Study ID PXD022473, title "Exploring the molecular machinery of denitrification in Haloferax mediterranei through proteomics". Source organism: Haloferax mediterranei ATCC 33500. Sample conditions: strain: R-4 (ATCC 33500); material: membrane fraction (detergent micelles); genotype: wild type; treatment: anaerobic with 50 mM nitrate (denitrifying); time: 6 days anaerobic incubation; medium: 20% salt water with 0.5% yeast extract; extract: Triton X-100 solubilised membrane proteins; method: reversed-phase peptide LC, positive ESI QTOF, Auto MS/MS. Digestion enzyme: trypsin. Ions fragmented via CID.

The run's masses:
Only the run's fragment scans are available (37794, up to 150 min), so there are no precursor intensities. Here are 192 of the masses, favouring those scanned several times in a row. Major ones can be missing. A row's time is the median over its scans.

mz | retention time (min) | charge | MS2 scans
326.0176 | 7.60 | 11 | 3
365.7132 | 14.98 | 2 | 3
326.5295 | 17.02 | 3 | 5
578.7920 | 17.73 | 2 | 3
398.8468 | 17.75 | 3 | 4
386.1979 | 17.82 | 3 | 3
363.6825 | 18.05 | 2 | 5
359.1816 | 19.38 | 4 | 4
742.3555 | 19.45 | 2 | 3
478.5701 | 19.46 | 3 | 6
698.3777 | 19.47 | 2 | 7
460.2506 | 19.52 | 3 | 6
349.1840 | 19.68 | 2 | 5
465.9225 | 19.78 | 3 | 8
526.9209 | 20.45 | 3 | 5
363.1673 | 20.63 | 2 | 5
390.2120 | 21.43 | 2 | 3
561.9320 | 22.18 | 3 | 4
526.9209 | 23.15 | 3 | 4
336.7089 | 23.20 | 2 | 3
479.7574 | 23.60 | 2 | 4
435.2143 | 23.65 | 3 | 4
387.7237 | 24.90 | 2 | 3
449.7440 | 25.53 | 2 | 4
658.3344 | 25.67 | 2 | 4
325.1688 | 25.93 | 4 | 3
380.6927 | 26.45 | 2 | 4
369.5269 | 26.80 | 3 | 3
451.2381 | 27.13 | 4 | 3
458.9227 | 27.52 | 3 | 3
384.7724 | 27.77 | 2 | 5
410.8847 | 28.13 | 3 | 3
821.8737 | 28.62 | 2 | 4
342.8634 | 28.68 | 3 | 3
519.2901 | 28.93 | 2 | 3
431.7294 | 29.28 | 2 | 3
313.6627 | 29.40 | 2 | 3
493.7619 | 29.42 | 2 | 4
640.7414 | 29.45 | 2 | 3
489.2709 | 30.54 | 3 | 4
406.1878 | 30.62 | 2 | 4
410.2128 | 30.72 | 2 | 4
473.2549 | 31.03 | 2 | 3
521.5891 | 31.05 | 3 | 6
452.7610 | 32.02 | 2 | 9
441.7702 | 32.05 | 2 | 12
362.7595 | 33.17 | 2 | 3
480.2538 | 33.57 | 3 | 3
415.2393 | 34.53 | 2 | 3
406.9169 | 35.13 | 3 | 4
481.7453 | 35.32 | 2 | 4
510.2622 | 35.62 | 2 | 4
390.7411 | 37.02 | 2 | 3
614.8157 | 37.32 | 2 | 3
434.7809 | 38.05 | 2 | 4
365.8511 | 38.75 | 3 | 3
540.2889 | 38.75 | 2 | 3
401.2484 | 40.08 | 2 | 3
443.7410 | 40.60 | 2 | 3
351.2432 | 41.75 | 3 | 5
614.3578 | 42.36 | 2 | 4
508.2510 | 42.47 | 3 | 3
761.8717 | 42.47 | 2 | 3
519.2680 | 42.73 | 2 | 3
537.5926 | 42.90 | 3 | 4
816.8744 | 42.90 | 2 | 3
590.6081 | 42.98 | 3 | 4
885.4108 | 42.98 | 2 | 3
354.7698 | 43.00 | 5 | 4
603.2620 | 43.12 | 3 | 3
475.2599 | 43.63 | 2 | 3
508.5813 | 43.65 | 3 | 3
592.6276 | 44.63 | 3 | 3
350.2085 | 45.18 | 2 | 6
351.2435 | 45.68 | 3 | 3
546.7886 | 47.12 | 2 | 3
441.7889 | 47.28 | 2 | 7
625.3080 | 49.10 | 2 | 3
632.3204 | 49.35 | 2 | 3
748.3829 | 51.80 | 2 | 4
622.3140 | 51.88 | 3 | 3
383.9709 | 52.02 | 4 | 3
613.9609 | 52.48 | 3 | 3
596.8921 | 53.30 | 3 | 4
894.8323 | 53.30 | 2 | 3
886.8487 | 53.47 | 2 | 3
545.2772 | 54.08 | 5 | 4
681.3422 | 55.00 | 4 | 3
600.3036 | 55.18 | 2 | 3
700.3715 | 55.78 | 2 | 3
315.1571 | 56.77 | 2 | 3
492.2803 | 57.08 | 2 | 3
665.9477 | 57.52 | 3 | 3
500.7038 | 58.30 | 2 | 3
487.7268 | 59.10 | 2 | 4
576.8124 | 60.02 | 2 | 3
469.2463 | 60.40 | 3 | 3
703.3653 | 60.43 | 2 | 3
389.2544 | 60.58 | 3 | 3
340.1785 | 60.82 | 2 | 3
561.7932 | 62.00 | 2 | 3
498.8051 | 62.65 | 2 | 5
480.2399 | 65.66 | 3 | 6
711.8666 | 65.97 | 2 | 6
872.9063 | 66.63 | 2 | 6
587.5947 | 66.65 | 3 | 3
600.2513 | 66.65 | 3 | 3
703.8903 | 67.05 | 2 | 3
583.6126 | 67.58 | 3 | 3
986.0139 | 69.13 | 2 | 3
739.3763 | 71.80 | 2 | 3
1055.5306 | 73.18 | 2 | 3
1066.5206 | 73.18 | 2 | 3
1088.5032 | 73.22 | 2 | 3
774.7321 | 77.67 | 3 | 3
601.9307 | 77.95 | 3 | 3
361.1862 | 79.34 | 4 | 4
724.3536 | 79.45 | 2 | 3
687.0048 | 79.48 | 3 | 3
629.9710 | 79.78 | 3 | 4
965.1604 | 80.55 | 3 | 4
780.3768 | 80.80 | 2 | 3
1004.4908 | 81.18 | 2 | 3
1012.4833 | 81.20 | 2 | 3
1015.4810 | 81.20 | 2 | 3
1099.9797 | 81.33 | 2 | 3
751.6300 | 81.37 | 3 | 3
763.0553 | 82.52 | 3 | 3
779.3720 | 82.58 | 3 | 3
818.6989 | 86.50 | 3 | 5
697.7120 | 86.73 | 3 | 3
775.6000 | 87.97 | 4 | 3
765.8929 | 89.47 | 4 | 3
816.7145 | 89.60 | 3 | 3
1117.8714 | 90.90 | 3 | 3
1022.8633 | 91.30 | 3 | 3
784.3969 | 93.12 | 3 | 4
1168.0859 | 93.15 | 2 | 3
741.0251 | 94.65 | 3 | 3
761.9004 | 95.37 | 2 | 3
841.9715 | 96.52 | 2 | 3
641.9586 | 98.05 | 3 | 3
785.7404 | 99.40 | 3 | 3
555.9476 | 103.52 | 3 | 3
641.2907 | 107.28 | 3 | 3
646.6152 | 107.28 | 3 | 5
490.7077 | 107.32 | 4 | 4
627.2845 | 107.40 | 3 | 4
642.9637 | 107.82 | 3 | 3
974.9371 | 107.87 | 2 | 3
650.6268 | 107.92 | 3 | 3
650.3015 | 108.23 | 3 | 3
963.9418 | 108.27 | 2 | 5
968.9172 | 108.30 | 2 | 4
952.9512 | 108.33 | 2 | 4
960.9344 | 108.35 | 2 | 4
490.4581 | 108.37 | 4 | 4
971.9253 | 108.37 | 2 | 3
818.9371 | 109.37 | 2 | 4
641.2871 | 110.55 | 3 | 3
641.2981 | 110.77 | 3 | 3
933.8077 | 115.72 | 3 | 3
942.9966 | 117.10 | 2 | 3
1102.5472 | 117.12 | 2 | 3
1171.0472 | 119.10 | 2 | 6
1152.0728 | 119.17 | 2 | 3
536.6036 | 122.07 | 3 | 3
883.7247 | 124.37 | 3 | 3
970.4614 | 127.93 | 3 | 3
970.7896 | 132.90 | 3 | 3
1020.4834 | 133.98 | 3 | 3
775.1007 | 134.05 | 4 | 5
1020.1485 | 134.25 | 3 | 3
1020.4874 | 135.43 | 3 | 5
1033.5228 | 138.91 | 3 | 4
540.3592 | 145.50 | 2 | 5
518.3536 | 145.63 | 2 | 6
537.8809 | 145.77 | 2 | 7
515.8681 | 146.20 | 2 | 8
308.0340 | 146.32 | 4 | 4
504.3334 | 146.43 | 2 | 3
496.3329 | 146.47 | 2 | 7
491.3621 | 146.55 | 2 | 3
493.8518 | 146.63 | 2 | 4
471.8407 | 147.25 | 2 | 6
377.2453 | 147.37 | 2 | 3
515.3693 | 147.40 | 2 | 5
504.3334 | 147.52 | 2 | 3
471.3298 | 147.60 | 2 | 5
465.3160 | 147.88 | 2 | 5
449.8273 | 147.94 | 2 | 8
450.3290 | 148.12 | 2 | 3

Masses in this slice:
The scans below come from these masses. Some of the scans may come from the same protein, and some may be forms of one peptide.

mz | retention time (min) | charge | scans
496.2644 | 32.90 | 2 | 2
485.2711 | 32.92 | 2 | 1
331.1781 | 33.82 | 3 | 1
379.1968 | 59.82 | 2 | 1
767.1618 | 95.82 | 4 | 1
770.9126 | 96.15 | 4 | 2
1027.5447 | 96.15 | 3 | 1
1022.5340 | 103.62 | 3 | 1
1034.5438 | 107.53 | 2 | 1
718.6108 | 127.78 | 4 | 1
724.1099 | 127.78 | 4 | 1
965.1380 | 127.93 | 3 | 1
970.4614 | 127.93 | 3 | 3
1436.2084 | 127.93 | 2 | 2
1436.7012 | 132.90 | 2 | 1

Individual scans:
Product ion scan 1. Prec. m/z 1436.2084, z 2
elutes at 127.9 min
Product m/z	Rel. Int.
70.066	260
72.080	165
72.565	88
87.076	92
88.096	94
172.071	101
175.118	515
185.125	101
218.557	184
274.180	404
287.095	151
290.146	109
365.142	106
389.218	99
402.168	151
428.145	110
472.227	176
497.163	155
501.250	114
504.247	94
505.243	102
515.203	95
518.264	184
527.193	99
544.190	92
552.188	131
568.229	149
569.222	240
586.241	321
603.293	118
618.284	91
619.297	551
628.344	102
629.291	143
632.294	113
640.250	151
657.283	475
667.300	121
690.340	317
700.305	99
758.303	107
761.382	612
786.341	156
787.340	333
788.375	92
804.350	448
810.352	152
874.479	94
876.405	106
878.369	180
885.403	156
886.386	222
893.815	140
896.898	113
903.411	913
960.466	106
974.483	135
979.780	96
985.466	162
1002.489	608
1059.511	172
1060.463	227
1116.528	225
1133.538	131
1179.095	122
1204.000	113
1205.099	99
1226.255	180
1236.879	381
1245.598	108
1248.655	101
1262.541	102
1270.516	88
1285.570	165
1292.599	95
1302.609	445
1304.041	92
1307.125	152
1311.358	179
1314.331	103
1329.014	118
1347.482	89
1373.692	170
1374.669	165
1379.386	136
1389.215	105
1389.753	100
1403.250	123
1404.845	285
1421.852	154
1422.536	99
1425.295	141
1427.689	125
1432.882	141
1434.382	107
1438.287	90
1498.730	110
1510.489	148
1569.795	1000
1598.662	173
Annotated peaks: y1 +R = 175.118 | y3 +DV = 389.218 | y4 +E = 518.264 | y5 +T = 619.297 | y6 +A = 690.340 | y7 +A = 761.382 | y8 +L = 874.479 | y13 = 1373.692 | y15 +PV = 1569.795 | y23^2+ = 1179.095 | b2 +NG = 172.071 | b3 +D = 287.095 | b5 +ID = 515.203 | b6 +A = 586.241 | b7 +A = 657.283 | b8 +F = 804.350 | b9 +V = 903.411 | b10 +V = 1002.489 | b11 +G = 1059.511 | b12 +G = 1116.528 | b13 +W = 1302.609 | b15 +PV = 1498.730 | b6-H2O = 568.229 | b6-NH3 = 569.222 | b7-NH3 = 640.250 | b8-H2O = 786.341 | b8-NH3 = 787.340 | b9-H2O = 885.403 | b9-NH3 = 886.386 | b10-NH3 = 985.466 | b13-NH3 = 1285.570 | a7 = 629.291 | precursor-NH3^2+ = 1427.689 | imm(P) = 70.066 | imm(V) = 72.080
Top hit: NGDIDAAFVVGGWPVGAIEELAATEDVR (0.99)

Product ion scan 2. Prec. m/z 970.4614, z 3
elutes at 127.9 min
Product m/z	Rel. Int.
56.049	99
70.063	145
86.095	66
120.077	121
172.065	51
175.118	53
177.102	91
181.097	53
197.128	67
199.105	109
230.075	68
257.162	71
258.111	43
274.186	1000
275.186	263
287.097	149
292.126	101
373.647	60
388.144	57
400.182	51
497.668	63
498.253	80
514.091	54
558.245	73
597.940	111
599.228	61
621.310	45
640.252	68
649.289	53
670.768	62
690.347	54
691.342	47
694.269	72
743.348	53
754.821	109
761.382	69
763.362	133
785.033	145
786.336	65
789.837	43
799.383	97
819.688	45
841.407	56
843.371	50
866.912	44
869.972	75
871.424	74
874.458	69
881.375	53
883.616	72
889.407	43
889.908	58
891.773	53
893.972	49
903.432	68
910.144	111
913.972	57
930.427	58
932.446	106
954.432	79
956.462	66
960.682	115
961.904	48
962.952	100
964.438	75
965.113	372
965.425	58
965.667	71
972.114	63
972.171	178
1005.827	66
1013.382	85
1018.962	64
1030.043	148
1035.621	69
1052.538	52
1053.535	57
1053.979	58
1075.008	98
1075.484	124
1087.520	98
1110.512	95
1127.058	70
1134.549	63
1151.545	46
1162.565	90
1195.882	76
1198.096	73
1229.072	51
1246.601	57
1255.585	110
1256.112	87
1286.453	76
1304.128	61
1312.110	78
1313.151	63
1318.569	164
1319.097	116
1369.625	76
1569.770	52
Annotated peaks: y1 +R = 175.118 | y2 +V = 274.186 | y6 = 690.347 | y7 +A = 761.382 | y8 +L = 874.458 | y18^2+ = 954.432 | y21^2+ +FVV = 1127.058 | y22^2+ +A = 1162.565 | y23^2+ +A = 1198.096 | y24^2+ +D = 1255.585 | y27^3+ +GDI = 932.446 | b3 +NGD = 287.097 | b4 +I = 400.182 | b9 = 903.432 | y2-NH3 = 257.162 | y24-H2O^2+ = 1246.601 | b7-NH3 = 640.252 | b8-H2O = 786.336 | precursor-H2O^3+ = 964.438 | imm(P) = 70.063 | imm(L/I) = 86.095
Top hit: NGDIDAAFVVGGWPVGAIEELAATEDVR with a calcium ion in place of two protons (+37.947 Da); the site is not settled (0.40)

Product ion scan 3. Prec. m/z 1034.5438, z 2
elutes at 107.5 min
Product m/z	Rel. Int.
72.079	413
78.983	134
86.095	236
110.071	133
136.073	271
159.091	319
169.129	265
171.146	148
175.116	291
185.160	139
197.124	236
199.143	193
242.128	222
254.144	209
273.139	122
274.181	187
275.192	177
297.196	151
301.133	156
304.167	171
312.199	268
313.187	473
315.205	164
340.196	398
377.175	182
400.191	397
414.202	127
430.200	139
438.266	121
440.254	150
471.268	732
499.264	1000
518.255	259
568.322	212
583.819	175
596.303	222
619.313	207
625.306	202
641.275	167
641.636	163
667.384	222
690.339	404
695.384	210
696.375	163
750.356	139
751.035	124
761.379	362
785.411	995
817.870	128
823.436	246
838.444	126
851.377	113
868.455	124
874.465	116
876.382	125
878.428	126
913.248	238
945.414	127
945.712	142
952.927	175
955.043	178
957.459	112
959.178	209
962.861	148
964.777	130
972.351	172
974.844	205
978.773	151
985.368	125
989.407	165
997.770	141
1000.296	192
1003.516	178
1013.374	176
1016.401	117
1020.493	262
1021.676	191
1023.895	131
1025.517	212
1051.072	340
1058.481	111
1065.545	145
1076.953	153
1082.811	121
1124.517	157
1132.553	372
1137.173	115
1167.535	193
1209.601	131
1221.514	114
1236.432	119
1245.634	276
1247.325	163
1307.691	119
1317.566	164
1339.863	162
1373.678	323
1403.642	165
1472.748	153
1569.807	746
Compared with scan 1, this peptide measures about 803.33 Da lighter. The peaks in common include that scan's y1, y4, y6, y7, y8, y13 and y15. Moved by the same mass: that scan's b15 to 695.384 (b7 here).
Annotated peaks: y1 +R = 175.116 | y4 +EDV = 518.255 | y5 +T = 619.313 | y6 +A = 690.339 | y7 +A = 761.379 | y8 +L = 874.465 | y9 +E = 1003.516 | y10 +E = 1132.553 | y11 +I = 1245.634 | y13 +GA = 1373.678 | y14 +V = 1472.748 | y15 +P = 1569.807 | y15^2+ = 785.411 | b2 +VV = 199.143 | b4 +GG = 313.187 | b5 +W = 499.264 | b7 +PV = 695.384 | b9 +GA = 823.436 | b13 = 1307.691 | a2 = 171.146 | a5 = 471.268 | precursor-H2O^2+ = 1025.517 | int PVGAI = 438.266 | imm(V) = 72.079 | imm(L/I) = 86.095 | imm(W) = 159.091
Top hit: VVGGWPVGAIEELAATEDVR (0.99)

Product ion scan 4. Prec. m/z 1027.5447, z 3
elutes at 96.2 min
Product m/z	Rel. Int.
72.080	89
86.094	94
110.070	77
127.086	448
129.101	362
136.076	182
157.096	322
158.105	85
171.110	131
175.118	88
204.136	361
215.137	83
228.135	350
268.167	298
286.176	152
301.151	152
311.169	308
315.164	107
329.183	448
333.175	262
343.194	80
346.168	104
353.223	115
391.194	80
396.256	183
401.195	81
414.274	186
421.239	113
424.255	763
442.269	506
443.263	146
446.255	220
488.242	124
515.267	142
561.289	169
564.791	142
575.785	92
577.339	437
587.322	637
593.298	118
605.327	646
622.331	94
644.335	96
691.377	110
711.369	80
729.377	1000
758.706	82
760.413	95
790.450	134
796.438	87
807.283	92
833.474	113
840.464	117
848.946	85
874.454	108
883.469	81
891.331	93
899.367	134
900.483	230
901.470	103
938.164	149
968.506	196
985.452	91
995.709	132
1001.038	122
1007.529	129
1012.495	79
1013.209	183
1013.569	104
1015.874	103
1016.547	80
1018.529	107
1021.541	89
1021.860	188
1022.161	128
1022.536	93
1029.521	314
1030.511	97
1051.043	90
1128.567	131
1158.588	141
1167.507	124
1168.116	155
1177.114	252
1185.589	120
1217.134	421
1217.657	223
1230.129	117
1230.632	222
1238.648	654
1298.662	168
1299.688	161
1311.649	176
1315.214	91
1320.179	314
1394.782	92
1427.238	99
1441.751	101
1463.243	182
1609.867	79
Annotated peaks: y2 +GK = 204.136 | y3 +E = 333.175 | y4 +L = 446.255 | y5 +D = 561.289 | y7 +PA = 729.377 | y8 +K[Carbamyl] = 900.483 | y9 +E = 1029.521 | y9^2+ = 515.267 | y10 +V = 1128.567 | y10^2+ = 564.791 | y11 +G = 1185.589 | y11^2+ = 593.298 | y19^2+ = 1018.529 | y23^2+ = 1238.648 | y24^2+ +Y = 1320.179 | y26^2+ +TL = 1427.238 | b2 +GV = 157.096 | b3 +A = 228.135 | b4 +T = 329.183 | b5 +L = 442.269 | b6 +Y = 605.327 | b13 = 1394.782 | b16^2+ +TLA = 840.464 | y3-H2O = 315.164 | y7-H2O = 711.369 | y8-NH3 = 883.469 | y9-NH3 = 1012.495 | y23-NH3^2+ = 1230.129 | y24-NH3^2+ = 1311.649 | b4-H2O = 311.169 | b5-H2O = 424.255 | b6-H2O = 587.322 | b22-NH3^2+ = 1168.116 | a2 = 129.101 | precursor-H2O^3+ = 1021.541 | precursor-NH3^3+ = 1021.860 | int TL = 215.137 | int ATL-H2O = 268.167 | int ATL = 286.176 | int EK[Carbamyl] = 301.151 | int PETIHI = 691.377 | imm(V) = 72.080 | imm(L/I) = 86.094 | imm(H) = 110.070 | imm(Y) = 136.076 | y23-NH3^2+ isotope = 1230.632
Top hit: GVATLYPETIHIVTLADTGVEK[Carbamyl]PADLEGK (0.90)

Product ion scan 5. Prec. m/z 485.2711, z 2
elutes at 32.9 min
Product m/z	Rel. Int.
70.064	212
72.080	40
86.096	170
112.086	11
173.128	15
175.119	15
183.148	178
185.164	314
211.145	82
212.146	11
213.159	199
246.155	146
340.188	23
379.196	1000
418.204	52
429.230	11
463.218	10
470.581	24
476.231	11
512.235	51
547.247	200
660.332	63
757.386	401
Annotated peaks: y1 +R = 175.119 | y2 +A = 246.155 | y4 +GD = 418.204 | y5 +E = 547.247 | y6 +I = 660.332 | y7 +P = 757.386 | y7^2+ = 379.196 | b2 +IV = 213.159 | a2 = 185.164 | int PI-CO = 183.148 | int PI = 211.145 | int PIE = 340.188 | int PIEGD = 512.235 | imm(P) = 70.064 | imm(V) = 72.080 | imm(L/I) = 86.096 | imm(R-NH3) = 112.086
Top hit: IVPIEGDAR (0.99)

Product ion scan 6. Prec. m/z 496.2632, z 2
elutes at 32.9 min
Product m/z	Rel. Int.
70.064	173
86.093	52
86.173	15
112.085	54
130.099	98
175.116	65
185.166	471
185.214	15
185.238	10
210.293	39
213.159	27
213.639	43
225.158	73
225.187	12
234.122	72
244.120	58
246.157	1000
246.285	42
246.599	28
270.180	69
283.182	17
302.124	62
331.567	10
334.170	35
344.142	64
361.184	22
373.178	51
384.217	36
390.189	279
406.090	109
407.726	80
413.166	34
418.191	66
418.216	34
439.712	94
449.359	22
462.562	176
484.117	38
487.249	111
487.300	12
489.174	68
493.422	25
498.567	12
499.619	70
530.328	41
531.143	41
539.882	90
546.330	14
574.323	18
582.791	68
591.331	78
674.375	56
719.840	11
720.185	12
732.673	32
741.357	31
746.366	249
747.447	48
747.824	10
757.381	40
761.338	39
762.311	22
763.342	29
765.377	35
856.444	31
Relative to scan 5, this peptide measures about 21.98 Da heavier. The peaks in common include scan 5's b2, y1 and y2. Moved by the same mass, divided by the ion's charge: scan 5's y7^2+ to 390.189.
Annotated peaks: y1 +R = 175.116 | y2 +A = 246.157 | y3 +D = 361.184 | y7^2+ = 390.189 | b2 +IV = 213.159 | b5 +PIE[Cation:Na] = 574.323 | b7 +GD = 746.366 | a2 = 185.166 | a5 = 546.330 | precursor-H2O^2+ = 487.249 | imm(P) = 70.064 | imm(L/I) = 86.093
Top hit: IVPIEGDAR with a sodium ion in place of a proton (+21.982 Da) (unlocalised) (0.90)

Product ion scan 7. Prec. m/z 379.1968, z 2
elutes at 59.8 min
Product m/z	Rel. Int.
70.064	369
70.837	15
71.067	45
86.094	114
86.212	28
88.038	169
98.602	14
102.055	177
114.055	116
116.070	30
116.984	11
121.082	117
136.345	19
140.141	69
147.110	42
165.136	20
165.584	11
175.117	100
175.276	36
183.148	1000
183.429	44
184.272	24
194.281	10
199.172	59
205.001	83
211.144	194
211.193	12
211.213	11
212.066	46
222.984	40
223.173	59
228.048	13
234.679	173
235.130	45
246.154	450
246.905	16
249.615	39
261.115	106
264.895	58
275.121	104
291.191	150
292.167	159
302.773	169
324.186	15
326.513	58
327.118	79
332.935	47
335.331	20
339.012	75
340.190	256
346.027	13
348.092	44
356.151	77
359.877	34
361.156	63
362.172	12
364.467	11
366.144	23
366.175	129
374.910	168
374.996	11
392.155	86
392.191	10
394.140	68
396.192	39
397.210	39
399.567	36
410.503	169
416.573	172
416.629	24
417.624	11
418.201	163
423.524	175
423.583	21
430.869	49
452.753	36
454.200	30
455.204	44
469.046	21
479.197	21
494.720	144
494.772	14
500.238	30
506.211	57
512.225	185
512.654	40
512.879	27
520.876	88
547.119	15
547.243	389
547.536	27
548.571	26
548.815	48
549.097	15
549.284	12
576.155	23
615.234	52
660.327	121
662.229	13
Compared with scan 5, this peptide measures about 212.15 Da lighter. Shared peaks include scan 5's y1, y2, y4, y5 and y6.
Annotated peaks: y1 +R = 175.117 | y2 +A = 246.154 | y4 +GD = 418.201 | y5 +E = 547.243 | y6 +I = 660.327 | b2 +PI = 211.144 | b4 +EG = 397.210 | b5 +D = 512.225 | a2 = 183.148 | imm(P) = 70.064 | imm(L/I) = 86.094 | imm(D) = 88.038 | imm(E) = 102.055 | imm(P) isotope = 71.067
Top hit: PIEGDAR (0.98)

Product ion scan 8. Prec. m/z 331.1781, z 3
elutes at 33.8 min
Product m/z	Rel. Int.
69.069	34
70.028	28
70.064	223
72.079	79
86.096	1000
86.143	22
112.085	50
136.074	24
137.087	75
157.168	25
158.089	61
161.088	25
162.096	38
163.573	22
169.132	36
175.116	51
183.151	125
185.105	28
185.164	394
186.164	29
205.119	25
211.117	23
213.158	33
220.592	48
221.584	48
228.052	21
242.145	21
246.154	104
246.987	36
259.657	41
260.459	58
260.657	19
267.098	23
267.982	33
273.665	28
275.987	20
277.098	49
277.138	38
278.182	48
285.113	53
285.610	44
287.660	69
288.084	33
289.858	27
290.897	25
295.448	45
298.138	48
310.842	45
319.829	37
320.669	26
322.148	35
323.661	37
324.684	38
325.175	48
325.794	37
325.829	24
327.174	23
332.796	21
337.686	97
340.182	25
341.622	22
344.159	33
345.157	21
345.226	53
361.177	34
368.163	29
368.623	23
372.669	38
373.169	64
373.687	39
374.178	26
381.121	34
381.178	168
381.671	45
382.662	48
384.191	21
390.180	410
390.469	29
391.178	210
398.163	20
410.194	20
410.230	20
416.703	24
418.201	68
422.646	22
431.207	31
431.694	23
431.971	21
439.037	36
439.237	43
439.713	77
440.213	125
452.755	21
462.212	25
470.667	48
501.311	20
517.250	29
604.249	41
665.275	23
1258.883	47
The same neutral mass as scan 6, at another charge. The peaks in common include that scan's b2, y1, y2, y3 and y7^2+.
Annotated peaks: y1 +R = 175.116 | y2 +A = 246.154 | y3 +D = 361.177 | y4 +G = 418.201 | y5^2+ +E[Cation:Na] = 285.113 | y7^2+ +PI = 390.180 | y8^2+ +V = 439.713 | b2 +IV = 213.158 | y1-NH3 = 158.089 | y6-NH3 = 665.275 | y7-H2O^2+ = 381.178 | y7-NH3^2+ = 381.671 | y8-NH3^2+ = 431.207 | a2 = 185.164 | precursor-H2O^3+ = 325.175 | imm(P) = 70.064 | imm(V) = 72.079 | imm(L/I) = 86.096 | imm(R-NH3) = 112.085
Top hit: IVPIEGDAR with a sodium ion in place of a proton (+21.982 Da); the site is not settled (0.90)

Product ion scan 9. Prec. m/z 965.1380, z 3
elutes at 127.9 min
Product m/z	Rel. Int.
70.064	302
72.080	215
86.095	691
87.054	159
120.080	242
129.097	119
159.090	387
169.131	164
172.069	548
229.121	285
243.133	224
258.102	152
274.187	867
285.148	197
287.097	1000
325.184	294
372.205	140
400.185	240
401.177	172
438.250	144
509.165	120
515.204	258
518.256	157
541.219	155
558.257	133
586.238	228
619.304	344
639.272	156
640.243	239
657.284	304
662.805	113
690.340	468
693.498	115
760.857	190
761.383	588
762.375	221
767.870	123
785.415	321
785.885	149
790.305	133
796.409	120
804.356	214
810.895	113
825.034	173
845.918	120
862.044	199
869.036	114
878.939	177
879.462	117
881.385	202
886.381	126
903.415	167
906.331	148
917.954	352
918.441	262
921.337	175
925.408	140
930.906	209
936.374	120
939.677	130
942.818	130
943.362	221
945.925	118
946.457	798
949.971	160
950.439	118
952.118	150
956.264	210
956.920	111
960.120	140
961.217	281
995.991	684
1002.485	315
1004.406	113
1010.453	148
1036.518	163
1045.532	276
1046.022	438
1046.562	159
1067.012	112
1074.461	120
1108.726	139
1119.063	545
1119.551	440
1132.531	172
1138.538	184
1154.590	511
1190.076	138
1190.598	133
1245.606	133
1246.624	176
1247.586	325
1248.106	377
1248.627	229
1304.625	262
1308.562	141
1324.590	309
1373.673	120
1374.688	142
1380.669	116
Annotated peaks: none made
Top hit: no confident match

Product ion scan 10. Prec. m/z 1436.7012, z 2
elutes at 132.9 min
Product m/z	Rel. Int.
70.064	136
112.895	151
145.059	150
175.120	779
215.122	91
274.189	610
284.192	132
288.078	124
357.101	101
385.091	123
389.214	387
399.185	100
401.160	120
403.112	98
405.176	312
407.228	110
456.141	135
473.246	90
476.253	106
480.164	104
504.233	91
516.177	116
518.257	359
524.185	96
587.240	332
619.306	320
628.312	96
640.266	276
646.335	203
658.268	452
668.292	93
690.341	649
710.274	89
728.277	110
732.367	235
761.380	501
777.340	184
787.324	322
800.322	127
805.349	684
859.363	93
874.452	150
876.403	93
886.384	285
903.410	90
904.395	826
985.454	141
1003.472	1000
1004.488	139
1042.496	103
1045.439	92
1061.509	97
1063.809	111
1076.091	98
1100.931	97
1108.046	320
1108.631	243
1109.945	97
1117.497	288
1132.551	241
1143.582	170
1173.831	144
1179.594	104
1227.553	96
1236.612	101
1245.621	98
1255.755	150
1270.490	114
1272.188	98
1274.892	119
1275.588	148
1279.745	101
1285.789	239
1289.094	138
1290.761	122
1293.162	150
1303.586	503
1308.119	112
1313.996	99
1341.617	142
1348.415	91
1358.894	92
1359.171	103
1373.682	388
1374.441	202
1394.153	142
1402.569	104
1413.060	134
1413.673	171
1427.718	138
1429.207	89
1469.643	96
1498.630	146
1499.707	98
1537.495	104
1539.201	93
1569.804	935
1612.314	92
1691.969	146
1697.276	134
Compared with scan 1, this peptide measures about 0.99 Da heavier. Shared peaks include scan 1's y1, y3, y4, y5, y6, y7, y13 and y15. Shifted by that mass: that scan's b3 to 288.078, b6 to 587.240, b7 to 658.268, b8 to 805.349, b9 to 904.395.
Annotated peaks: y1 +R = 175.120 | y2 +V = 274.189 | y3 +D = 389.214 | y4 +E = 518.257 | y5 +T = 619.306 | y6 +A = 690.341 | y7 +A = 761.380 | y8 +L = 874.452 | y10 +EE = 1132.551 | y11 +I = 1245.621 | y13 +GA = 1373.682 | y15 +PV = 1569.804 | y22^2+ = 1143.582 | y24^2+ +DA = 1236.612 | y25^2+ +I = 1293.162 | b3 +N[Deamidated]GD = 288.078 | b4 +I = 401.160 | b6 +DA = 587.240 | b7 +A = 658.268 | b8 +F = 805.349 | b9 +V = 904.395 | b10 +V = 1003.472 | b12 +GG = 1117.497 | b13 +W = 1303.586 | b15 +PV = 1499.707 | b7-H2O = 640.266 | b8-H2O = 787.324 | b9-H2O = 886.384 | b10-H2O = 985.454 | b11-H2O = 1042.496 | a2 = 145.059 | a8 = 777.340 | a9 = 876.403 | a13 = 1275.588 | precursor-H2O^2+ = 1427.718 | int DAAF = 405.176 | imm(P) = 70.064
Top hit: N[Deamidated]GDIDAAFVVGGWPVGAIEELAATEDVR (0.99)

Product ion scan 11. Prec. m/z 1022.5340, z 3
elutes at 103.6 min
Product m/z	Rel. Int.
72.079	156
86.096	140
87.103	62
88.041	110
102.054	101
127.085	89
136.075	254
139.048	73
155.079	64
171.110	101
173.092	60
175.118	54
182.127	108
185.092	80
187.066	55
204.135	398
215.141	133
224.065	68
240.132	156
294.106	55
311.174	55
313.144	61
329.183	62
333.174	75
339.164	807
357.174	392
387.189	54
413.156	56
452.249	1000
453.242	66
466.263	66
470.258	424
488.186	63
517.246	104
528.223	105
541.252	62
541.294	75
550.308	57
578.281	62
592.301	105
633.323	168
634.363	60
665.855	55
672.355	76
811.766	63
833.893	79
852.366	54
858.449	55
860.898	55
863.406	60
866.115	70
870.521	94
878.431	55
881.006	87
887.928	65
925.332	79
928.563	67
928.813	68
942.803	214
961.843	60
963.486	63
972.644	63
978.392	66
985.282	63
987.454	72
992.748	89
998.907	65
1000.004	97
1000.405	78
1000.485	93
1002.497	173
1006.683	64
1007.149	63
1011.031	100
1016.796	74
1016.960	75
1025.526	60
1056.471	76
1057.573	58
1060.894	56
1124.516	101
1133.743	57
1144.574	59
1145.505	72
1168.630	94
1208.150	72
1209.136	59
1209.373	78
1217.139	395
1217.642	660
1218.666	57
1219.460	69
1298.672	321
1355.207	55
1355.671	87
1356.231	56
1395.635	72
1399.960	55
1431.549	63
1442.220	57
Annotated peaks: y2 +GK = 204.135 | y3 +E = 333.174 | y22^2+ = 1168.630 | y23^2+ +P = 1217.139 | y24^2+ +Y = 1298.672 | y25^2+ +L = 1355.207 | b2 +[Formyl]-GV = 185.092 | b4 +AT = 357.174 | b5 +L = 470.258 | b6 +Y = 633.323 | b23^2+ = 1217.642 | y23-H2O^2+ = 1208.150 | b4-H2O = 339.164 | b5-H2O = 452.249 | b23-NH3^2+ = 1209.136 | a4 = 329.183 | int AT-H2O = 155.079 | int AT = 173.092 | imm(V) = 72.079 | imm(L/I) = 86.096 | imm(E) = 102.054 | imm(Y) = 136.075
Top hit: [Formyl]-GVATLYPETIHIVTLADTGVEKPADLEGK (0.40)

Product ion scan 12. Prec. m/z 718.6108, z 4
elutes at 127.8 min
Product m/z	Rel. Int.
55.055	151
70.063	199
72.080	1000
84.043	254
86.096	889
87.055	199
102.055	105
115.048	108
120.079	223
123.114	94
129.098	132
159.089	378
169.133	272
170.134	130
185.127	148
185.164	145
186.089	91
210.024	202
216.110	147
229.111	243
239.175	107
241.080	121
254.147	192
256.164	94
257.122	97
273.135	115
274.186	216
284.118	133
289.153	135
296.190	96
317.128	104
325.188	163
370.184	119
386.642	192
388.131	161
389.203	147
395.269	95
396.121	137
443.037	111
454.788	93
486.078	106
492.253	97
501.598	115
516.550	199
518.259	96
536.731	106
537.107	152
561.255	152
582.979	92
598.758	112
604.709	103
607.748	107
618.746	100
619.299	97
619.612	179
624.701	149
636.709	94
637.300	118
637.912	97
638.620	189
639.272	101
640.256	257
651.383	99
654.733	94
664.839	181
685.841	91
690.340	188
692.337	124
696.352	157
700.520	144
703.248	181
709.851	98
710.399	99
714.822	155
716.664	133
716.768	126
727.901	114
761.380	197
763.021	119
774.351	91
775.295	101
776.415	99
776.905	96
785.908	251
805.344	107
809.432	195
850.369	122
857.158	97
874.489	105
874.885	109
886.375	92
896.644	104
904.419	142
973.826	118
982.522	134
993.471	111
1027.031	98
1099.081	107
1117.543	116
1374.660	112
Same neutral mass as scan 1, at another charge and at about the same time. Shared peaks include that scan's y4, y5, y6 and y7.
Annotated peaks: y2 +VR = 274.186 | y4 +ED = 518.259 | y5 +T = 619.299 | y6 +A = 690.340 | y7 +A = 761.380 | y15-H2O^2+ = 776.415 | y15-NH3^2+ = 776.905 | y21-H2O^2+ = 1099.081 | b7-H2O = 639.272 | b7-NH3 = 640.256 | a1 = 87.055 | int PVG = 254.147 | int VVG = 256.164 | int PVGA = 325.188 | imm(P) = 70.063 | imm(V) = 72.080 | imm(E-H2O) = 84.043 | imm(L/I) = 86.096 | imm(E) = 102.055 | imm(F) = 120.079 | imm(W) = 159.089
Top hit: NGDIDAAFVVGGWPVGAIEELAATEDVR (0.60)

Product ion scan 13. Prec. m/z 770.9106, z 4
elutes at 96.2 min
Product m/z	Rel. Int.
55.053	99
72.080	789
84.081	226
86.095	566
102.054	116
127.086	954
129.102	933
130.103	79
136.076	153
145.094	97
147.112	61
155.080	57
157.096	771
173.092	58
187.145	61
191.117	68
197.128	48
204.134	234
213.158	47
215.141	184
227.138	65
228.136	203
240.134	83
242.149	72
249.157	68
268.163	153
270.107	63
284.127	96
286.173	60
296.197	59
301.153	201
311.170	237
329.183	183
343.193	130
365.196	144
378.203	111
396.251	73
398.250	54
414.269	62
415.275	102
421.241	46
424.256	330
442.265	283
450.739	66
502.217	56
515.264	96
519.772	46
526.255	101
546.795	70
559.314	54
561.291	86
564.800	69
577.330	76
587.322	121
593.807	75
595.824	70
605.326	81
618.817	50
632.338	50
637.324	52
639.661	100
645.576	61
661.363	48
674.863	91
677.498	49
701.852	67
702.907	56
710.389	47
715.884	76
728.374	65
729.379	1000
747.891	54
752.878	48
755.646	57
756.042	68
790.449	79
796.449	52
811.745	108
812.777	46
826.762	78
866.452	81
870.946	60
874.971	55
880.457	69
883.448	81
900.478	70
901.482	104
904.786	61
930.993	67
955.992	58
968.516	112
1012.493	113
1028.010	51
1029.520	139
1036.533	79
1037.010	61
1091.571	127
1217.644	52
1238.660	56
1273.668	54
Annotated peaks: y1 +K = 147.112 | y2 +G = 204.134 | y5 +DLE = 561.291 | y7 +PA = 729.379 | y7^2+ = 365.196 | y8 +K[Carbamyl] = 900.478 | y8^2+ = 450.739 | y9 +E = 1029.520 | y9^2+ = 515.264 | y10^2+ +V = 564.800 | y23^2+ = 1238.660 | y24^3+ +Y = 880.457 | b2 +GV = 157.096 | b3 +A = 228.136 | b4 +T = 329.183 | b5 +L = 442.265 | b6 +Y = 605.326 | y8-NH3 = 883.448 | y9-NH3 = 1012.493 | b4-H2O = 311.170 | b5-H2O = 424.256 | b6-H2O = 587.322 | a2 = 129.102 | a5 = 414.269 | a6 = 577.330 | int AT-H2O = 155.080 | int AT = 173.092 | int TL-CO = 187.145 | int TL-H2O = 197.128 | int IV = 213.158 | int TL = 215.141 | int EK[Carbamyl] = 301.153 | int TLY = 378.203 | imm(V) = 72.080 | imm(K-NH3) = 84.081 | imm(L/I) = 86.095 | imm(E) = 102.054 | imm(Y) = 136.076
Top hit: GVATLYPETIHIVTLADTGVEK[Carbamyl]PADLEGK (0.40)

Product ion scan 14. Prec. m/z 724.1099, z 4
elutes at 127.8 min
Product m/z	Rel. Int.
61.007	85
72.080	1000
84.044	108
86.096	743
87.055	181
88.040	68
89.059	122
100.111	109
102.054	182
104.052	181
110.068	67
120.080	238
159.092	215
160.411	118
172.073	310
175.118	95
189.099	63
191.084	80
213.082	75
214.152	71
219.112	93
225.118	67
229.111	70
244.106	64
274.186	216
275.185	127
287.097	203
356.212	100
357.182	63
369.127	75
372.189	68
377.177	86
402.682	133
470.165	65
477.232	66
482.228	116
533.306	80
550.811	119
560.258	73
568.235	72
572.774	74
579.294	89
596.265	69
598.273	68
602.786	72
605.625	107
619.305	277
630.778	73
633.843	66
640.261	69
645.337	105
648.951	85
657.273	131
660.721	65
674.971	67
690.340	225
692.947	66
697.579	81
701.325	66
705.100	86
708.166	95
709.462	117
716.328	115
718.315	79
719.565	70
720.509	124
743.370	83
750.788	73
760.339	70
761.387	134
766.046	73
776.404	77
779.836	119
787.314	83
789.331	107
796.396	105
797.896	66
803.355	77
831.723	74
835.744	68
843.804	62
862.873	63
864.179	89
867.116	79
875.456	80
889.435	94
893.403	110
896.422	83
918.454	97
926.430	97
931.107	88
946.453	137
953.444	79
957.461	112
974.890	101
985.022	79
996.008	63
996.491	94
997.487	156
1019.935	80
Annotated peaks: y1 +R = 175.118 | y2 +V = 274.186 | y5 +TED = 619.305 | y6 +A = 690.340 | y7 +A = 761.387 | y15^2+ = 796.396 | y16^2+ +W = 889.435 | y18^2+ +GG = 946.453 | y19^2+ +V = 996.008 | b2 +NG = 172.073 | b3 +D = 287.097 | b7 = 657.273 | y3-NH3 = 372.189 | y7-H2O = 743.370 | b6-H2O = 568.235 | b7-NH3 = 640.261 | b8-NH3 = 787.314 | a1 = 87.055 | int AF = 219.112 | int GW = 244.106 | imm(V) = 72.080 | imm(E-H2O) = 84.044 | imm(L/I) = 86.096 | imm(D) = 88.040 | imm(E) = 102.054 | imm(F) = 120.080 | imm(W) = 159.092
Top hit: NGDIDAAFVVGGWPVGAIEELAATEDVR, carrying a sodium ion in place of a proton (+21.982 Da) at an undetermined site (0.40)

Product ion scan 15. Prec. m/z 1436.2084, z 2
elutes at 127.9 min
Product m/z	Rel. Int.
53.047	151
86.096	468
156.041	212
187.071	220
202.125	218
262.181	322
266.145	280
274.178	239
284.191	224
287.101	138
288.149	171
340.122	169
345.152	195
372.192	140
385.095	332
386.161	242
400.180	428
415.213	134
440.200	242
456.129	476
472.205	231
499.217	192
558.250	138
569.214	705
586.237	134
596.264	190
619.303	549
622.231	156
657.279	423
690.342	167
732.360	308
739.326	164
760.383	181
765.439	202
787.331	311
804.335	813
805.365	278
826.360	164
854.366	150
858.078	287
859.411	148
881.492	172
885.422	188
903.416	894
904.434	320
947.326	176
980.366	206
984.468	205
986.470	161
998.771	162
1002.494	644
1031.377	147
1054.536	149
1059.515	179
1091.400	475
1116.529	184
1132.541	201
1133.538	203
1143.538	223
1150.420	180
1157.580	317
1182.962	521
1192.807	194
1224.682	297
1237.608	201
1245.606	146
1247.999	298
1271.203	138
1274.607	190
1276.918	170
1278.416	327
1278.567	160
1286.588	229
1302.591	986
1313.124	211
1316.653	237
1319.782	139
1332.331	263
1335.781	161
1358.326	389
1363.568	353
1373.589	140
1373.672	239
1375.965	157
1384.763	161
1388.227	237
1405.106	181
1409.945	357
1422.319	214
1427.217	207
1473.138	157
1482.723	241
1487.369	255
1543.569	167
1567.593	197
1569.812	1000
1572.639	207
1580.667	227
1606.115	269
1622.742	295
Same precursor as scan 1 and at about the same time. Shared peaks include that scan's b10, b11, b12, b13, y5, y6, y13 and y15.
Annotated peaks: y5 = 619.303 | y6 +A = 690.342 | y10 = 1132.541 | y12 +AI = 1316.653 | y13 +G = 1373.672 | y15 +PV = 1569.812 | b3 +NGD = 287.101 | b4 +I = 400.180 | b6 +DA = 586.237 | b7 +A = 657.279 | b9 +FV = 903.416 | b10 +V = 1002.494 | b11 +G = 1059.515 | b12 +G = 1116.529 | b13 +W = 1302.591 | y3-NH3 = 372.192 | y9-NH3 = 986.470 | b6-NH3 = 569.214 | b8-NH3 = 787.331 | b9-H2O = 885.422 | b10-H2O = 984.468 | a6 = 558.250 | a13 = 1274.607 | precursor-H2O^2+ = 1427.217 | imm(L/I) = 86.096 | y10 isotope = 1133.538
Top hit: NGDIDAAFVVGGWPVGAIEELAATEDVR (0.99)

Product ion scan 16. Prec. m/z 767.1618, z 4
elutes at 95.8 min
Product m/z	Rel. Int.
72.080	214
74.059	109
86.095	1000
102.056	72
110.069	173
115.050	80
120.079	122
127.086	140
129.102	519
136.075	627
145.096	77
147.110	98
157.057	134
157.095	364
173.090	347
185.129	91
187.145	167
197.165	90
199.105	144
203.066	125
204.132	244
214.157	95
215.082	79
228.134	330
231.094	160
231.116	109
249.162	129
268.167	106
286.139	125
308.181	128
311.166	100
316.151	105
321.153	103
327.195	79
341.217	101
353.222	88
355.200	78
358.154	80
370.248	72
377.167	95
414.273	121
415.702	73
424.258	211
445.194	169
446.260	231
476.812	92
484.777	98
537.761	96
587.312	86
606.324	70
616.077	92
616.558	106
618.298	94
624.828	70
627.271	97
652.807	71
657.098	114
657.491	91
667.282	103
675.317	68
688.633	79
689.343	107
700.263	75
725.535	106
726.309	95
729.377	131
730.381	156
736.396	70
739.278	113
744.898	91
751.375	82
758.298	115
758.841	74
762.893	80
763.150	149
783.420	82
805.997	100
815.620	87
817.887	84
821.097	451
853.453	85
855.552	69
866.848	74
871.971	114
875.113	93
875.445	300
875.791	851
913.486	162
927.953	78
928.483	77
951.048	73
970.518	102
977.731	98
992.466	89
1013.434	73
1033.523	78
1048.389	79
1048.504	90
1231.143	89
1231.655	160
Annotated peaks: none made
Top hit: unassigned

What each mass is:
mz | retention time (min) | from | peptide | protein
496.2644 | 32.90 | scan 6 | IVPIEGDAR with a sodium ion in place of a proton (+21.982 Da) (unlocalised) | imp
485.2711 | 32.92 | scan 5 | IVPIEGDAR | imp
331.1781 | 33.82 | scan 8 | IVPIEGDAR plus a sodium ion in place of a proton (+21.982 Da), site not determined | imp
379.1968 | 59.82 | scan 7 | PIEGDAR | imp
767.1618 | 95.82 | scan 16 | not assigned | -
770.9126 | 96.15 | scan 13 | GVATLYPETIHIVTLADTGVEK[Carbamyl]PADLEGK (only a guess) | imp, if the peptide is right
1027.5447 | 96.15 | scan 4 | GVATLYPETIHIVTLADTGVEK[Carbamyl]PADLEGK | imp
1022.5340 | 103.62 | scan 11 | [Formyl]-GVATLYPETIHIVTLADTGVEKPADLEGK (only a guess) | imp, if the peptide is right
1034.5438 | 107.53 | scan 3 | VVGGWPVGAIEELAATEDVR | imp
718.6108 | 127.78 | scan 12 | NGDIDAAFVVGGWPVGAIEELAATEDVR (uncertain) | imp, if the peptide is right
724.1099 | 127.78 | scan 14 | NGDIDAAFVVGGWPVGAIEELAATEDVR with a sodium ion in place of a proton (+21.982 Da); the site is not settled (only a guess) | imp, if the peptide is right
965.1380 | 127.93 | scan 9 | not assigned | -
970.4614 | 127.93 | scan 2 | NGDIDAAFVVGGWPVGAIEELAATEDVR and a calcium ion in place of two protons (+37.947 Da), position not fixed by the fragments (only a guess) | imp, if the peptide is right
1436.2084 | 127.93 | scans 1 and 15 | NGDIDAAFVVGGWPVGAIEELAATEDVR | imp
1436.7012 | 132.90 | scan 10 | N[Deamidated]GDIDAAFVVGGWPVGAIEELAATEDVR | imp

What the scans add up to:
- Scans 1, 3, 4, 5, 6, 7, 8, 10 and 15: 5 peptides of C4-dicarboxylate ABC transporter substrate-binding protein (imp, I3R8S8). These scans cover residues 140-168 and 211-247 of its 336 residues. Scans 2, 11, 12, 13 and 14 may belong here too.